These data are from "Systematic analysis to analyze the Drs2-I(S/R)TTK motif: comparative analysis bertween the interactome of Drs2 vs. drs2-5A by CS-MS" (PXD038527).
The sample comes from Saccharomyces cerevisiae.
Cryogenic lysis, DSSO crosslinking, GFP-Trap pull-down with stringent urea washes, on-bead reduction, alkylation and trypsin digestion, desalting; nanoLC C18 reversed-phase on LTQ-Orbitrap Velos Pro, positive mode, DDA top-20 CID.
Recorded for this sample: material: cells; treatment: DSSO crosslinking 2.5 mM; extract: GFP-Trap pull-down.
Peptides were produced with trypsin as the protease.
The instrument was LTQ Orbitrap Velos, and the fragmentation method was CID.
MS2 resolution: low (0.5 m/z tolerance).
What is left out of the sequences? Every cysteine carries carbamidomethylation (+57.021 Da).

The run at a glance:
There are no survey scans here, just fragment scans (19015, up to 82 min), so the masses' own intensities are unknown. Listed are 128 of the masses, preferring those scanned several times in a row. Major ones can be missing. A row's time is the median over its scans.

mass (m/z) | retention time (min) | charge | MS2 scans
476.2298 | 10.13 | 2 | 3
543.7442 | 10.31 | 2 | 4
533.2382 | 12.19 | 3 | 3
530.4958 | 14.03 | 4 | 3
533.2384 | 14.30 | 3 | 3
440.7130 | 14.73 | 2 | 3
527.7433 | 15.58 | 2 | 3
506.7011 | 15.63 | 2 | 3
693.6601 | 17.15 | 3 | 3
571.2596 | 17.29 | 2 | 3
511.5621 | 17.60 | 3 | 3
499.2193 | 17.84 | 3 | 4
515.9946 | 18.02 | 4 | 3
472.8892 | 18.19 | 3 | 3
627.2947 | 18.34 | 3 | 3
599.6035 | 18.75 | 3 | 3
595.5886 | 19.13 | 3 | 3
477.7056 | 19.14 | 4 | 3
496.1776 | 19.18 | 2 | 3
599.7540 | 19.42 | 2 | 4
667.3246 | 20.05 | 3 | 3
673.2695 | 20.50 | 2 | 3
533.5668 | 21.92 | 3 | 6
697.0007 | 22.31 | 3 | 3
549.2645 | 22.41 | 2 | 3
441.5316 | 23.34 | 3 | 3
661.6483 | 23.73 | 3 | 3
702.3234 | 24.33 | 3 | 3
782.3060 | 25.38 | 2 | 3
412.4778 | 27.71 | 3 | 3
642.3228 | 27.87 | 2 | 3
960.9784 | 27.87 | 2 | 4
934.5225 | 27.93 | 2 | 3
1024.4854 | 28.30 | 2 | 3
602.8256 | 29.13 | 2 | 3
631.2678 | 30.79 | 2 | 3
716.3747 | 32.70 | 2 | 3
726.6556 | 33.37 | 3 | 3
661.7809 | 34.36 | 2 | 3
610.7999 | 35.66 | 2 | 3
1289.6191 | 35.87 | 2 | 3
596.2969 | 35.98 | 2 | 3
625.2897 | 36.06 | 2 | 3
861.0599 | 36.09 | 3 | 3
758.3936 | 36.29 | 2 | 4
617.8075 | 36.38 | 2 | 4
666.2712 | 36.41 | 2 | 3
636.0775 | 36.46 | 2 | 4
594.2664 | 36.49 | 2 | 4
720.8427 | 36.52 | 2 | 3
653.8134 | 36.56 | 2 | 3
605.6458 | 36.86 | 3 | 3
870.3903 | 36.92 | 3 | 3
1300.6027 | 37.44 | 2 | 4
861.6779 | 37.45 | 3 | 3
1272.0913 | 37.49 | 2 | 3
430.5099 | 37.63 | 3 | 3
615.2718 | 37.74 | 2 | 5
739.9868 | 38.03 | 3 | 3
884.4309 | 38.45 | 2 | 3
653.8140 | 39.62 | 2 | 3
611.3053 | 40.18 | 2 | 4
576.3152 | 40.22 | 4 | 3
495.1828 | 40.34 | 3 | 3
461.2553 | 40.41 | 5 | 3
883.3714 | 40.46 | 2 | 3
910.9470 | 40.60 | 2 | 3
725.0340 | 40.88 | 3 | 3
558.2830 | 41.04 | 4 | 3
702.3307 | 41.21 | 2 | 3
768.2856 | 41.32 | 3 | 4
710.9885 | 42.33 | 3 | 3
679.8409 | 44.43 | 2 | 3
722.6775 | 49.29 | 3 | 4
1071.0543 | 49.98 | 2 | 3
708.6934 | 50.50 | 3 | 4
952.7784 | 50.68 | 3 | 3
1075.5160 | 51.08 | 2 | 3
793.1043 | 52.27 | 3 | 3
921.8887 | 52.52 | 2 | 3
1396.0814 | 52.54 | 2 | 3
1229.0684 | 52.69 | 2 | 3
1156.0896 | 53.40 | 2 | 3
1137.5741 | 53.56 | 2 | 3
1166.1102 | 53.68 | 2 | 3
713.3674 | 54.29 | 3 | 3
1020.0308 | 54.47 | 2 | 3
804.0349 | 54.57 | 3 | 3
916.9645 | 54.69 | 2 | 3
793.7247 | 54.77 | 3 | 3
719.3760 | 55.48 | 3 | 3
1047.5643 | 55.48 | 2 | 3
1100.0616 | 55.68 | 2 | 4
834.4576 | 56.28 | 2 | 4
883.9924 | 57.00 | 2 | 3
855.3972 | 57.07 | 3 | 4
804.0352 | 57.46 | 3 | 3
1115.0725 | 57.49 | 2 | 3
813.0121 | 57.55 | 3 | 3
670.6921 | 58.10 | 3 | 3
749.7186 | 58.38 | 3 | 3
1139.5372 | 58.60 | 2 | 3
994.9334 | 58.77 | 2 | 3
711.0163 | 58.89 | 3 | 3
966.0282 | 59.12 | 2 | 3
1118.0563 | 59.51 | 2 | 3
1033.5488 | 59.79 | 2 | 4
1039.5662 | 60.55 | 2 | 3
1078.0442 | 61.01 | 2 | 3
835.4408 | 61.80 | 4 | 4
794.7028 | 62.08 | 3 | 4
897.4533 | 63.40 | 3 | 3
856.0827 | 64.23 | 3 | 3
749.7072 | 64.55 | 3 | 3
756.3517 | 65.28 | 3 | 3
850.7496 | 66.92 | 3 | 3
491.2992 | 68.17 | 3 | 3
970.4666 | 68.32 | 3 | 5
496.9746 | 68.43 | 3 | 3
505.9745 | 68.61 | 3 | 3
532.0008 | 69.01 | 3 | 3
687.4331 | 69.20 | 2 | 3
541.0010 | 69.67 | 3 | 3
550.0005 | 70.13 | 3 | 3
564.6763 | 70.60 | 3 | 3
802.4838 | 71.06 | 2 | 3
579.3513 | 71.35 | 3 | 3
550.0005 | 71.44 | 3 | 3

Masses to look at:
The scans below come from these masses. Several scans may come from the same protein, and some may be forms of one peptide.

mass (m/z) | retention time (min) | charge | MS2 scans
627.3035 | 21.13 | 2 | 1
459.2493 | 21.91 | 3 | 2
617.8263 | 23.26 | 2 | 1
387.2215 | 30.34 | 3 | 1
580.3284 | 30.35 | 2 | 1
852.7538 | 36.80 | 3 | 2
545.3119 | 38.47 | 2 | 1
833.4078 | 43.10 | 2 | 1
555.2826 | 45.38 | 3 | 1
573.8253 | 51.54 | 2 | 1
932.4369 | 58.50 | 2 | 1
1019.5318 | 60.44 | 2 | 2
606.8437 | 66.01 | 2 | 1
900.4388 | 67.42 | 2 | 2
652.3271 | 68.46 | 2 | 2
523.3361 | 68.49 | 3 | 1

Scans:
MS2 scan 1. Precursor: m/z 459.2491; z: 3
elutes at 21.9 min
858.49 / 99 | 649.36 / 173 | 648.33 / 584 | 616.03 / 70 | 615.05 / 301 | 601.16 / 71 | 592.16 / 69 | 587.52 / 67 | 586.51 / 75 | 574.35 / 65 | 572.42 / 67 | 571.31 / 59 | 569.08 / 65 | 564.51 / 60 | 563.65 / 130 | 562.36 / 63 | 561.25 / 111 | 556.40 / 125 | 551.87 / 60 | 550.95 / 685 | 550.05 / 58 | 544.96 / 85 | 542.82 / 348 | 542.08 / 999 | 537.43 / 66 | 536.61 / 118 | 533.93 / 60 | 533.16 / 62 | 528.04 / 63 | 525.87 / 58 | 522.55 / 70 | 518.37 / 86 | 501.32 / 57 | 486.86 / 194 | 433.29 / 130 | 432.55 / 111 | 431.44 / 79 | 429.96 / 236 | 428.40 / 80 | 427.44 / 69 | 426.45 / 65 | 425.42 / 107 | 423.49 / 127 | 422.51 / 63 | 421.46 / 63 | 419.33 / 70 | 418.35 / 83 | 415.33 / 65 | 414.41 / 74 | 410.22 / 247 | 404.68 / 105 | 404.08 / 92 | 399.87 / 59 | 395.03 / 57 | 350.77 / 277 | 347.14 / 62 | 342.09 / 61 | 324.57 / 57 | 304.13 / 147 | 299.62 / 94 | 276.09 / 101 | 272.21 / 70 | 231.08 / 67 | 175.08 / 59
Top candidate: FKQNPISKEER
Confidence: 0.99
Peaks accounted for: y9++ = 550.95 | y5 = 648.33 | y10++ = 615.05 | y10+++ = 410.22 | y7++ = 429.96 | y8++ = 486.86 | y5 isotope = 649.36 | y2 = 304.13 | y3 = 433.29 | b9++ = 536.61 | y4 = 561.25 | b2 = 276.09 | y7 = 858.49 | b3 = 404.08 | b4 = 518.37 | y1 = 175.08

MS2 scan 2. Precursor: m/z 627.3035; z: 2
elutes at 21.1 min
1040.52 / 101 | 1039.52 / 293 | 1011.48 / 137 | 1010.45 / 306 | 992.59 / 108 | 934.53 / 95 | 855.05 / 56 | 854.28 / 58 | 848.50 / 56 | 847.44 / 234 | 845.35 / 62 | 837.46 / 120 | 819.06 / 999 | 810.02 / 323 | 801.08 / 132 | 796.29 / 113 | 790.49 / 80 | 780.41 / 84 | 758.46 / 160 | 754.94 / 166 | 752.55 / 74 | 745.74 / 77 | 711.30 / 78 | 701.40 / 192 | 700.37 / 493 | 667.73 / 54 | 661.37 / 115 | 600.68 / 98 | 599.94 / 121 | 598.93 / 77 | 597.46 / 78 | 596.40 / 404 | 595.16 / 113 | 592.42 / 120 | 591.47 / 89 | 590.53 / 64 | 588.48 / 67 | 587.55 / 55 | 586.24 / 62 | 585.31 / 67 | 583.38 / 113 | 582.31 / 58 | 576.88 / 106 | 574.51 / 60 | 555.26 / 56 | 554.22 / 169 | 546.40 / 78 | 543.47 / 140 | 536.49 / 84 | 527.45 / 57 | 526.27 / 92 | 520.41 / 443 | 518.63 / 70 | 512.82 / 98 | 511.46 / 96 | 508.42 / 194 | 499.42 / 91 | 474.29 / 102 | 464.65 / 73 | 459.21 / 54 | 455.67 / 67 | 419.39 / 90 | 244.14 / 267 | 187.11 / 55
Top candidate: TISDHPETEPK
Confidence: 0.99
Peaks accounted for: y6 = 700.37 | y9++ = 520.41 | b9 = 1010.45 | y9 = 1039.52 | y2 = 244.14 | y6 isotope = 701.40 | b5 = 554.22 | b9 isotope = 1011.48 | y7 = 837.46 | y10++ = 576.88 | y4 = 474.29 | y9 isotope = 1040.52 | a5 = 526.27 | y7++ = 419.39 | b7 = 780.41 | y5-H2O = 585.31 | b5 isotope = 555.26 | a2 = 187.11

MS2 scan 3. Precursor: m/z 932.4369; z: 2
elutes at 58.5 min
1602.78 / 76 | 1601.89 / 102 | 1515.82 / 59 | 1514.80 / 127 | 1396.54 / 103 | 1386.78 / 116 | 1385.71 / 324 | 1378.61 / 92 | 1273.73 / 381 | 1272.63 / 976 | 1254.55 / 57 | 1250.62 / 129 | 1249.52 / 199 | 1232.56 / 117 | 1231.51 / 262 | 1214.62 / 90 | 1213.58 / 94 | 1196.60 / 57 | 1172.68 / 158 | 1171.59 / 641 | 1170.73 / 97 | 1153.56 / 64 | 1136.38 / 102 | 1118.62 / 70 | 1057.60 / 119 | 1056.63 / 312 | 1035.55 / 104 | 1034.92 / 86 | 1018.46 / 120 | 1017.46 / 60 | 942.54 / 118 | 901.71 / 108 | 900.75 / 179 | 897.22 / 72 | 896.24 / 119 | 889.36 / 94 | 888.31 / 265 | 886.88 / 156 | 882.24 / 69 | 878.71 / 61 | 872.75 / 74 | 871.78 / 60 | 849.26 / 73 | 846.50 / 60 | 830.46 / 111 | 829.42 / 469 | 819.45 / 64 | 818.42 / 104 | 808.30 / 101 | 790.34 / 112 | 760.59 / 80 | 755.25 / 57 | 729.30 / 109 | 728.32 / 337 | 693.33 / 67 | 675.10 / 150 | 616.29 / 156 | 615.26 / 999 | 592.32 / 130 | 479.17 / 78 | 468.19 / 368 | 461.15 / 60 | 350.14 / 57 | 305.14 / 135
Top candidate: M(+15.99)DSELTDNLTIFYTGK
Confidence: 0.99
Peaks accounted for: y5 = 615.26 | y11 = 1272.63 | y10 = 1171.59 | y7 = 829.42 | y11 isotope = 1273.73 | y4 = 468.19 | y6 = 728.32 | y12 = 1385.71 | y9 = 1056.63 | b11-H2O = 1231.51 | b11 = 1249.52 | y10 isotope = 1172.68 | y5 isotope = 616.29 | b6-H2O = 675.10 | y3 = 305.14 | b5 = 592.32 | b11 isotope = 1250.62 | y13 = 1514.80 | b9-NH3 = 1018.46 | y9 isotope = 1057.60 | y8 = 942.54 | y12 isotope = 1386.78 | b7-H2O = 790.34 | y7 isotope = 830.46 | y6 isotope = 729.30 | b9 = 1035.55 | b12 = 1396.54 | b10 = 1136.38 | y14 = 1601.89 | b7 = 808.30 | b12-H2O = 1378.61 | b4 = 479.17 | y14 isotope = 1602.78 | y10-H2O = 1153.56 | b9-H2O = 1017.46 | b4-H2O = 461.15 | y13 isotope = 1515.82 | b3 = 350.14 | y11-H2O = 1254.55

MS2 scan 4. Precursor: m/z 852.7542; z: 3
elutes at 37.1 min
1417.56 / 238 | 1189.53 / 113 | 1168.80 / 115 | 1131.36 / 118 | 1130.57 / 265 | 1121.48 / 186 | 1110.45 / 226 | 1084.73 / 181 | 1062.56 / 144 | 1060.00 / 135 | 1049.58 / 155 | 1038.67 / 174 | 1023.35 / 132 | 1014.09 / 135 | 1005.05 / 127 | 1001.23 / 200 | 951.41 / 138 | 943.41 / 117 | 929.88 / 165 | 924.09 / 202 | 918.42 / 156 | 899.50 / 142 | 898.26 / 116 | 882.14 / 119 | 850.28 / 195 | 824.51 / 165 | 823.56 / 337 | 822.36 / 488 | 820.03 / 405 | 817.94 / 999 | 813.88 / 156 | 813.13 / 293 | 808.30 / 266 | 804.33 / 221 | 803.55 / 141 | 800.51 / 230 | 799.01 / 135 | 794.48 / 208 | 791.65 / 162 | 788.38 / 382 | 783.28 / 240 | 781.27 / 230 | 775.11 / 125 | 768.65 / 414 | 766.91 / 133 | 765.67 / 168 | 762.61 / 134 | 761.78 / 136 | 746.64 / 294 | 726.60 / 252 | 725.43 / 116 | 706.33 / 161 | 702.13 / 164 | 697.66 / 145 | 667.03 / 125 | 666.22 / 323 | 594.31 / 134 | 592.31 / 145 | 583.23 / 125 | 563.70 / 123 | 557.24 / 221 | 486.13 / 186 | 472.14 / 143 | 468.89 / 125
Top candidate: no peptide assigned

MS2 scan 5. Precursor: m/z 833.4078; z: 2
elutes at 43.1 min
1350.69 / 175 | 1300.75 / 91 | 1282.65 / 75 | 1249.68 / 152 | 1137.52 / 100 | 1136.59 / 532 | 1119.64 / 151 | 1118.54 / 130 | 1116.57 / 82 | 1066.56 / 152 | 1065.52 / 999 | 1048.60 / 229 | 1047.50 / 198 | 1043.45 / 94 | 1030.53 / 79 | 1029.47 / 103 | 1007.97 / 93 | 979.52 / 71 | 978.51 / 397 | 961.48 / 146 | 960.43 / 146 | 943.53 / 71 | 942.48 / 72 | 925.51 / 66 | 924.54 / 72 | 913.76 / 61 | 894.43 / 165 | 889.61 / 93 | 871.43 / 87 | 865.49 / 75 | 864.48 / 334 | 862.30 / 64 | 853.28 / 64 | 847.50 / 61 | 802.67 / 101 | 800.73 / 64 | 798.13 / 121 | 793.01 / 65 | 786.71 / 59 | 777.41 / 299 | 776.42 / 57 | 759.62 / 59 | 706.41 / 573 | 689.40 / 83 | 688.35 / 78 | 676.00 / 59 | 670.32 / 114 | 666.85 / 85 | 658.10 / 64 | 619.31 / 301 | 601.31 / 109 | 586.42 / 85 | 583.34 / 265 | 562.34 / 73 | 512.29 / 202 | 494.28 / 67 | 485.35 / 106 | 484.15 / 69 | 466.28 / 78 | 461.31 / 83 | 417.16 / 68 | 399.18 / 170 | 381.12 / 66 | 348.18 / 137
Top candidate: EWTLASNSASGTINSK
Confidence: 0.99
Peaks accounted for: y11 = 1065.52 | y7 = 706.41 | y12 = 1136.59 | y10 = 978.51 | y9 = 864.48 | y6 = 619.31 | y8 = 777.41 | b5-H2O = 583.34 | y11-NH3 = 1048.60 | b4-H2O = 512.29 | b10 = 1047.50 | y14 = 1350.69 | b3-H2O = 399.18 | y11 isotope = 1066.56 | y13 = 1249.68 | y12-NH3 = 1119.64 | y10-NH3 = 961.48 | b9 = 960.43 | y3 = 348.18 | y12-H2O = 1118.54 | b6-H2O = 670.32 | b5 = 601.31 | b10-H2O = 1029.47 | y12 isotope = 1137.52 | b8-H2O = 871.43 | y14-H2O++ = 666.85 | y7-NH3 = 689.40 | y4 = 461.31 | y9 isotope = 865.49 | y5 = 562.34 | b9-H2O = 942.48 | y10 isotope = 979.52 | b3 = 417.16 | y9-NH3 = 847.50 | y14++ = 676.00

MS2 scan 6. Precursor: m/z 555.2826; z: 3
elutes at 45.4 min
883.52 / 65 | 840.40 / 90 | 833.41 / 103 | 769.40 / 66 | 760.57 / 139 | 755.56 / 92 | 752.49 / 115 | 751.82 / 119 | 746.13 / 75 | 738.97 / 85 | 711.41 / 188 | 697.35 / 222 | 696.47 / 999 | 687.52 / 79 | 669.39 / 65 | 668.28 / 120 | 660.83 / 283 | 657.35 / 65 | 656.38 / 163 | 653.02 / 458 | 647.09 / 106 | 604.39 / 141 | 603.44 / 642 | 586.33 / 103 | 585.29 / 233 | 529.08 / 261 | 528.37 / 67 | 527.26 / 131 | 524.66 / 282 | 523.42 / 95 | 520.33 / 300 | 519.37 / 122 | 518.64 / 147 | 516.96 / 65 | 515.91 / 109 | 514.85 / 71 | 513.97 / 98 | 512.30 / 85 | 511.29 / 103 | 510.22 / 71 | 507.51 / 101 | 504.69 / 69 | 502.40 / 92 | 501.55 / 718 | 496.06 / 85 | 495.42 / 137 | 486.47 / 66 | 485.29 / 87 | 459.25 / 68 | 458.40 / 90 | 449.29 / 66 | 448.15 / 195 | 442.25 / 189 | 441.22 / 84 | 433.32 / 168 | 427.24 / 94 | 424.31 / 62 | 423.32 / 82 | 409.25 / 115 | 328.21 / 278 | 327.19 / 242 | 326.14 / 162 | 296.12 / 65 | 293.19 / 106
Top candidate: GSQSVVHEALAHLCR
Confidence: 0.99
Peaks accounted for: y12++ = 696.47 | y10++ = 603.44 | y11++ = 653.02 | y4 = 585.29 | y3 = 448.15 | y5 = 656.38 | y13++ = 760.57 | y4 isotope = 586.33 | y7 = 840.40 | y8++ = 485.29 | b5-H2O = 441.22 | y12-H2O++ = 687.52 | b10++ = 504.69 | y6 = 769.40 | y3 isotope = 449.29 | y5 isotope = 657.35

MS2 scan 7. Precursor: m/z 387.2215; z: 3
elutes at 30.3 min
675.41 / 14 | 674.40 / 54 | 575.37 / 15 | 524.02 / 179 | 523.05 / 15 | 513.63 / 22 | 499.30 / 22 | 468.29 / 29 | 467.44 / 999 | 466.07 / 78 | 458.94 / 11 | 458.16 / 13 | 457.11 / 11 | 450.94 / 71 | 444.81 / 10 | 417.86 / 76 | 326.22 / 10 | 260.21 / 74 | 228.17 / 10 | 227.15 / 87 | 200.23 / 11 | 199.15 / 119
Top candidate: LLVGNKCDLK
Confidence: 0.90
Peaks accounted for: y8++ = 467.44 | y9++ = 524.02 | a2 = 199.15 | b2 = 227.15 | y7++ = 417.86 | y2 = 260.21 | b8++ = 450.94

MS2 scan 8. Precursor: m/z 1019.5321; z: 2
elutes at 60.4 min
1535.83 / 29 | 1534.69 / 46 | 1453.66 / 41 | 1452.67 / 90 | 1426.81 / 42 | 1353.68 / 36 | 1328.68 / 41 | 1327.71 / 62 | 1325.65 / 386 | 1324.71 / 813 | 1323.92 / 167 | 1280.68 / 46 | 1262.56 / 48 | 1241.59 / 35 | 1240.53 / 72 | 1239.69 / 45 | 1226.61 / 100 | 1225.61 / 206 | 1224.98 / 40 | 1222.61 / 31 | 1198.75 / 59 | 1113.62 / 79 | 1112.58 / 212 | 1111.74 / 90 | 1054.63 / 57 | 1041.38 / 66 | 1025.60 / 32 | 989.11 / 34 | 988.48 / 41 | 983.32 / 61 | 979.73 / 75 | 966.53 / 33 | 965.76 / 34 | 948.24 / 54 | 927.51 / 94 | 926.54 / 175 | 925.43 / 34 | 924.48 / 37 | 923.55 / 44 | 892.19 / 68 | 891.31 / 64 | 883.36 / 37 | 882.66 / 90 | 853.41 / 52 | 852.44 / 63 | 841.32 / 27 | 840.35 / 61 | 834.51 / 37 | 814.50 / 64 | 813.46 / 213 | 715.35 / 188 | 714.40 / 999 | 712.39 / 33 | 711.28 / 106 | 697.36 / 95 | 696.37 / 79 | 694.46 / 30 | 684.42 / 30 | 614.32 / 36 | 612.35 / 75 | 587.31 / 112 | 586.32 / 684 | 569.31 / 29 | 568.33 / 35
Top candidate: no confident match

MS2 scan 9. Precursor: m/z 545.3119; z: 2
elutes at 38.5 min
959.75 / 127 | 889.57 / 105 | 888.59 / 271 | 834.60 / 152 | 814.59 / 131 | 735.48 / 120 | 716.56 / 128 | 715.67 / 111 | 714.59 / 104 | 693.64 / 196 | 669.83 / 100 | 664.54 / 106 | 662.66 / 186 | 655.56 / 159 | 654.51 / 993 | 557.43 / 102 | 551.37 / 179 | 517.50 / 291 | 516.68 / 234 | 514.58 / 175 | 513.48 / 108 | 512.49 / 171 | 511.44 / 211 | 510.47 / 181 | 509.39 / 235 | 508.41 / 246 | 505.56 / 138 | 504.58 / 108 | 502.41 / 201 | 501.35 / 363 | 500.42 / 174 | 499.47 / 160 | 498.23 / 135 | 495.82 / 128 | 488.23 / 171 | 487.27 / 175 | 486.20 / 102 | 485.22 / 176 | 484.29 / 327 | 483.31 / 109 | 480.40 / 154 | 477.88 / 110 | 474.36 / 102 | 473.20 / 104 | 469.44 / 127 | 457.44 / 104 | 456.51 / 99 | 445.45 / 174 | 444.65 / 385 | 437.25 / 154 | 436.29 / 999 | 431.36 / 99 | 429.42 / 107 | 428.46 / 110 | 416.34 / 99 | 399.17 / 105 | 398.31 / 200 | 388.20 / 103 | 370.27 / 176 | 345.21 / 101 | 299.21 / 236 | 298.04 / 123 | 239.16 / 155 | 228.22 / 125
Top candidate: no peptide assigned

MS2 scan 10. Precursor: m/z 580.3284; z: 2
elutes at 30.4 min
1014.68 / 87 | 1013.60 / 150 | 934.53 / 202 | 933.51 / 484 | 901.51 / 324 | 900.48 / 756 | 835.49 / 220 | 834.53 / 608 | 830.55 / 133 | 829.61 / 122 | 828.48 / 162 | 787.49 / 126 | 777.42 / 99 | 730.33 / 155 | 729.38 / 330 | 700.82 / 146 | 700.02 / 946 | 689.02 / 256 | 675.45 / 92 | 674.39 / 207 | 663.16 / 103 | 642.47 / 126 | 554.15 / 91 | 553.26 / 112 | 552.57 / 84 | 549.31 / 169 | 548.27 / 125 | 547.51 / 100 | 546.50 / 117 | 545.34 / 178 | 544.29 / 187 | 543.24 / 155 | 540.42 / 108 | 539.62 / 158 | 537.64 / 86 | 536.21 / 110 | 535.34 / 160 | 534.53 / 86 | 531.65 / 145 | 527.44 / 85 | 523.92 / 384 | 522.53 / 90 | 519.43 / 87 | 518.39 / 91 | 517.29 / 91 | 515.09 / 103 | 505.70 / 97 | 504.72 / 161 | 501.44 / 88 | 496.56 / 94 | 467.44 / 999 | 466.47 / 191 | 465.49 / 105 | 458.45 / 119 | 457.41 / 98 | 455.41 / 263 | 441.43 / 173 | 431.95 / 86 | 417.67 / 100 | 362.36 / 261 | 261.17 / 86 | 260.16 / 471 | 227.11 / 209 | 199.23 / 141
The same neutral mass as scan 7, at another charge and at about the same time. The peaks in common include that scan's b2, y2, y8++ and y9++.
Top candidate: LLVGNKCDLK
Confidence: 0.99
Peaks accounted for: y8++ = 467.44 | b8 = 900.48 | y7 = 834.53 | y8 = 933.51 | y2 = 260.16 | y9++ = 523.92 | b8 isotope = 901.51 | y7 isotope = 835.49 | b2 = 227.11 | y8 isotope = 934.53 | y4 = 535.34 | b9 = 1013.60 | a2 = 199.23 | y6 = 777.42 | y4-H2O = 517.29 | b9 isotope = 1014.68

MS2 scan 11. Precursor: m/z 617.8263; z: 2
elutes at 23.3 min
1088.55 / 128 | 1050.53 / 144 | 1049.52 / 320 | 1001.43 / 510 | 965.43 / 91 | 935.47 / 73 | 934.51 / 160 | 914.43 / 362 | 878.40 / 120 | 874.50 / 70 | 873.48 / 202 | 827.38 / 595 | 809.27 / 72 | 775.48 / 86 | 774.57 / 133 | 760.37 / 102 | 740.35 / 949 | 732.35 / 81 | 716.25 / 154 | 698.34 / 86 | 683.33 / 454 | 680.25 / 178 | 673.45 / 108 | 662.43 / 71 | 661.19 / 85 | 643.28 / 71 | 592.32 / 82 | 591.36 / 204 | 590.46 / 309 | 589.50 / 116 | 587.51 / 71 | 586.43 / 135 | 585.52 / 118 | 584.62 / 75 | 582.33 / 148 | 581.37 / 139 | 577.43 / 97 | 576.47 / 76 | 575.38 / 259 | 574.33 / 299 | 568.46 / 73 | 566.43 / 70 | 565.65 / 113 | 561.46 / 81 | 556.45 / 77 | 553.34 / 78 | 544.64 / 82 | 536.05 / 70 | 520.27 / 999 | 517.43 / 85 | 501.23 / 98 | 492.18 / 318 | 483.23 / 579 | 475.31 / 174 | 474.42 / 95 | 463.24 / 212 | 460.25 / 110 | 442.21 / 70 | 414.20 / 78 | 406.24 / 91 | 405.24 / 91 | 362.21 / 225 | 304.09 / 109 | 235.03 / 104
Top candidate: GKDCTVVISQK
Confidence: 0.99
Peaks accounted for: y9 = 1049.52 | y5 = 574.33 | y3 = 362.21 | b8 = 873.48 | y4 = 475.31 | y8 = 934.51 | y9 isotope = 1050.53 | y7 = 774.57 | b10 = 1088.55 | y10++ = 589.50 | y6 = 673.45 | b7 = 760.37 | y7 isotope = 775.48 | b6 = 661.19 | a7 = 732.35 | y5-H2O = 556.45 | y8 isotope = 935.47 | b6-H2O = 643.28 | b8 isotope = 874.50

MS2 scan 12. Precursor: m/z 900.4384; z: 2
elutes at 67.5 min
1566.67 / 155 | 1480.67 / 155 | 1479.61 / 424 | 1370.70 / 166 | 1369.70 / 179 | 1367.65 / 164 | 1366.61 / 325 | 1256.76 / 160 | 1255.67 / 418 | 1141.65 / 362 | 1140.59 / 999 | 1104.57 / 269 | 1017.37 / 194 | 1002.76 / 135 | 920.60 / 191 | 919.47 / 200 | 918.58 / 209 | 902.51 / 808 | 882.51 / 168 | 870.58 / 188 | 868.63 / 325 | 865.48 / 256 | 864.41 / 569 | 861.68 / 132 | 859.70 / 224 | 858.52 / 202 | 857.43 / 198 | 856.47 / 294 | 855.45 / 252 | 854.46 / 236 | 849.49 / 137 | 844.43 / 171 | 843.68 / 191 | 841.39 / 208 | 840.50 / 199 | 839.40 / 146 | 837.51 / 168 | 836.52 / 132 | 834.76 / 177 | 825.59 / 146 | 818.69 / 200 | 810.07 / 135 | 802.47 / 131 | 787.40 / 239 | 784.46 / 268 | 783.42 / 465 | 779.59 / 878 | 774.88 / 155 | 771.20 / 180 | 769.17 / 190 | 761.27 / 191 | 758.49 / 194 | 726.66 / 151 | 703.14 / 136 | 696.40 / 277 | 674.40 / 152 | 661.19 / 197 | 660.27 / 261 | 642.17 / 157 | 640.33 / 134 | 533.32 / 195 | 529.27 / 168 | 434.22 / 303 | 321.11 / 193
Top candidate: (+42.01)-AETSNDPFLSYVLSSK
Confidence: 0.99
Peaks accounted for: y10 = 1140.59 | y14++ = 779.59 | y7 = 783.42 | b13 = 1479.61 | y11 = 1255.67 | y10 isotope = 1141.65 | b12 = 1366.61 | y4 = 434.22 | y6 = 696.40 | b10 = 1104.57 | y7 isotope = 784.46 | b6 = 660.27 | y5 = 533.32 | b9 = 1017.37 | y3 = 321.11 | y12 = 1369.70 | y12 isotope = 1370.70 | b12 isotope = 1367.65 | y11 isotope = 1256.76 | b6-H2O = 642.17 | b13 isotope = 1480.67 | b14 = 1566.67

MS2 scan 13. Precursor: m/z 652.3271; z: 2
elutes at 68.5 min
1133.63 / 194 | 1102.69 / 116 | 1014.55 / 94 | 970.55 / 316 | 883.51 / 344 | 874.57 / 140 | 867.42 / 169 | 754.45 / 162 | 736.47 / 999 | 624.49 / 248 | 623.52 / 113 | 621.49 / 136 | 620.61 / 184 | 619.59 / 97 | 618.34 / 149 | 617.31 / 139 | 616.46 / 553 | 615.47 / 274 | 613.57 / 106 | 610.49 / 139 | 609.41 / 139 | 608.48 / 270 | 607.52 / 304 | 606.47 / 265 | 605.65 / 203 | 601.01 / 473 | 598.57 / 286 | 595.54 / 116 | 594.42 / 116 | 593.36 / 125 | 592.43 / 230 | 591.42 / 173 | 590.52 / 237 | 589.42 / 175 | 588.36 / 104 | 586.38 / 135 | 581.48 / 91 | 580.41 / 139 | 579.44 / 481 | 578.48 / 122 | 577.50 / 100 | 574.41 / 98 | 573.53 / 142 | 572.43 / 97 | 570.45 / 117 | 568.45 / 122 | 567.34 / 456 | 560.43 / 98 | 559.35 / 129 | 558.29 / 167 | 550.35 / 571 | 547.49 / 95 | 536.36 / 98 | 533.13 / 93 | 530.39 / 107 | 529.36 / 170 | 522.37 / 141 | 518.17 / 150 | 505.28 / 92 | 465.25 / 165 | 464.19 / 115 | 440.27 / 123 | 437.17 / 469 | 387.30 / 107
Top candidate: GIYSFWIFDR
Confidence: 0.99
Peaks accounted for: y5 = 736.47 | y4 = 550.35 | y3 = 437.17 | y8++ = 567.34 | y6 = 883.51 | y7 = 970.55 | y8 = 1133.63 | b7 = 867.42 | b6 = 754.45 | b8 = 1014.55

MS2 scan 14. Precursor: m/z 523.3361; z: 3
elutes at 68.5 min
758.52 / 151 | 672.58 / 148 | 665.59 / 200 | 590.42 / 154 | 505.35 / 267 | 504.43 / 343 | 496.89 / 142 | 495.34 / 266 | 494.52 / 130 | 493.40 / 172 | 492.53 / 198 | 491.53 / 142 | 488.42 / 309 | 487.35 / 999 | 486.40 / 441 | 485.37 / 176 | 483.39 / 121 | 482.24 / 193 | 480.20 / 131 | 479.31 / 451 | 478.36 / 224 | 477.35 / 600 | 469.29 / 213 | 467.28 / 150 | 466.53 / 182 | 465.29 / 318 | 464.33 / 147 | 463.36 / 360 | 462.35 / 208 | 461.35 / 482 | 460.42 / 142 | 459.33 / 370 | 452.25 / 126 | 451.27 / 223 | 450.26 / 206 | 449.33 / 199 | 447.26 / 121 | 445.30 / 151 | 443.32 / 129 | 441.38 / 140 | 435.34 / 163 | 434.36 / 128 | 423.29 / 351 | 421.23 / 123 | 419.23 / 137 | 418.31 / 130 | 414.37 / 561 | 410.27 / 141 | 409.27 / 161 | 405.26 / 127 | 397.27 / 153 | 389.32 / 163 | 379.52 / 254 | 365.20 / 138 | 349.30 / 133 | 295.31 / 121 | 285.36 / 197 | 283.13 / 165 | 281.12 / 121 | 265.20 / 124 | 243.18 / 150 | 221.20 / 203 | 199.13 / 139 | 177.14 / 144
Top candidate: no peptide assigned

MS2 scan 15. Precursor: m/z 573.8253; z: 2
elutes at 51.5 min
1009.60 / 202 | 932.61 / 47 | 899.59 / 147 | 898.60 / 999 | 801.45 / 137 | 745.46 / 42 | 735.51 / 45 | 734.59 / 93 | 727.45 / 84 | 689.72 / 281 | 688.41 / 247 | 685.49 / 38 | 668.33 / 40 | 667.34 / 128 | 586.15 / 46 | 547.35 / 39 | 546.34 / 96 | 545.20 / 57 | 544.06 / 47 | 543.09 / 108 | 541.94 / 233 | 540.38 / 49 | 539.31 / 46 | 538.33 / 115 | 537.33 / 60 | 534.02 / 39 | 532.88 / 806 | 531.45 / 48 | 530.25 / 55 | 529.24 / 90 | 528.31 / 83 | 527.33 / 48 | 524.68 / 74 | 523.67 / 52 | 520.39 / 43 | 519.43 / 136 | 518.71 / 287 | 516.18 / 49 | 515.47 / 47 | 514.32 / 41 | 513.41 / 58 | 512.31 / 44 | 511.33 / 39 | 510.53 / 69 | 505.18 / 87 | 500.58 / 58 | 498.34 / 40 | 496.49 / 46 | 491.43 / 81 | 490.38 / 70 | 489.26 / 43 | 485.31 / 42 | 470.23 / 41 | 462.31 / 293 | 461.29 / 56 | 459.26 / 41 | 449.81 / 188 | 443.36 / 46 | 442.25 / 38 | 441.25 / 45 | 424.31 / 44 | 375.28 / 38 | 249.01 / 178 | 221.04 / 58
Top candidate: M(+15.99)TPILLSLDK
Confidence: 0.99
Peaks accounted for: y8 = 898.60 | y4 = 462.31 | y6 = 688.41 | y8++ = 449.81 | b2 = 249.01 | y8 isotope = 899.59 | y7 = 801.45 | b6-H2O = 667.34 | y9-H2O++ = 491.43 | a2 = 221.04 | b4-H2O = 441.25 | b4 = 459.26 | b6-H2O isotope = 668.33 | y3 = 375.28 | b6 = 685.49

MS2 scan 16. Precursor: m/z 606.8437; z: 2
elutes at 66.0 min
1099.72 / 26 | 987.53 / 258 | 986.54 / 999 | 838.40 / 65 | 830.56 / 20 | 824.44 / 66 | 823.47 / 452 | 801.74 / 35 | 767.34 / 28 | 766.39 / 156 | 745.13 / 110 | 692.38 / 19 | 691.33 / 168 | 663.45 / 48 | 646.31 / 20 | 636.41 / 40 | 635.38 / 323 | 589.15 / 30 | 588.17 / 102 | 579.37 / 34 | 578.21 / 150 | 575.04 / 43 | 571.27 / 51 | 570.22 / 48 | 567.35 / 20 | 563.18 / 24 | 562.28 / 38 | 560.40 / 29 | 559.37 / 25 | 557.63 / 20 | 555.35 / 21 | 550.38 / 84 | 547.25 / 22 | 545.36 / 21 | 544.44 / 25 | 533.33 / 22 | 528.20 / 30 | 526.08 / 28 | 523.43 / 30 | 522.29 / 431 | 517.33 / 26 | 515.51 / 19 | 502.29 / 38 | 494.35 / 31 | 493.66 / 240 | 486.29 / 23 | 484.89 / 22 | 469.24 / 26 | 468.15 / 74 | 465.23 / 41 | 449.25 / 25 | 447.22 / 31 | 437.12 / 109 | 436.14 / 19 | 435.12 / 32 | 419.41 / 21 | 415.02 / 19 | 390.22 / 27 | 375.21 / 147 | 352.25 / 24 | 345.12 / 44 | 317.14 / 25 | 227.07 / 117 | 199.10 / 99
Top candidate: LLYGMIFSLR
Confidence: 0.99
Peaks accounted for: y8 = 986.54 | y7 = 823.47 | y4 = 522.29 | y5 = 635.38 | y8 isotope = 987.53 | y8++ = 493.66 | b6 = 691.33 | y6 = 766.39 | b5 = 578.21 | y3 = 375.21 | b2 = 227.07 | a2 = 199.10 | y9++ = 550.38 | y7 isotope = 824.44 | b7 = 838.40 | y5 isotope = 636.41 | b5 isotope = 579.37 | b4 = 447.22 | y4 isotope = 523.43 | y6 isotope = 767.34 | b3 = 390.22 | y9 = 1099.72 | b6 isotope = 692.38

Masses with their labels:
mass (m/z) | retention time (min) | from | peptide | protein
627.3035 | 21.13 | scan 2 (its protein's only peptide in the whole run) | TISDHPETEPK | MAL32 (or a close relative) (rests on one peptide)
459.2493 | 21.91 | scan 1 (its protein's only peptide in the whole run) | FKQNPISKEER | GDI1 (rests on one peptide)
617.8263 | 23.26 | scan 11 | GKDCTVVISQK | SCL1
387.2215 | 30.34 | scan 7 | LLVGNKCDLK | YPT1
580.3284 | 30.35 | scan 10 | LLVGNKCDLK | YPT1
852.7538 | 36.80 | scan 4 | no label | -
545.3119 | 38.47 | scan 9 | no label | -
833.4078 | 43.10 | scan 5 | EWTLASNSASGTINSK | BET5
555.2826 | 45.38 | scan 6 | GSQSVVHEALAHLCR | YMR209C
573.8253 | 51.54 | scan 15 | M(+15.99)TPILLSLDK | LCB4
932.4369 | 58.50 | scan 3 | M(+15.99)DSELTDNLTIFYTGK | LCB4
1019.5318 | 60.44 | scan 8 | no label | -
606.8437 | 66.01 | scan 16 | LLYGMIFSLR | BET5
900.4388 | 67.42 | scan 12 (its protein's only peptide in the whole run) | (+42.01)-AETSNDPFLSYVLSSK | USE1 (rests on one peptide)
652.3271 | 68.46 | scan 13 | GIYSFWIFDR | BET5
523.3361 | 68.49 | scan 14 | no label | -

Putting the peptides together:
- Scans 3 and 15: 2 peptides of Sphingoid long chain base kinase 4 (LCB4, Q12246). These scans cover residues 499-514 and 549-558 of its 624 residues.
- Scans 5, 13 and 16: 3 peptides of Trafficking protein particle complex subunit BET5 (BET5, Q03630). These scans cover residues 2-11, 20-35 and 43-52 of its 159 residues.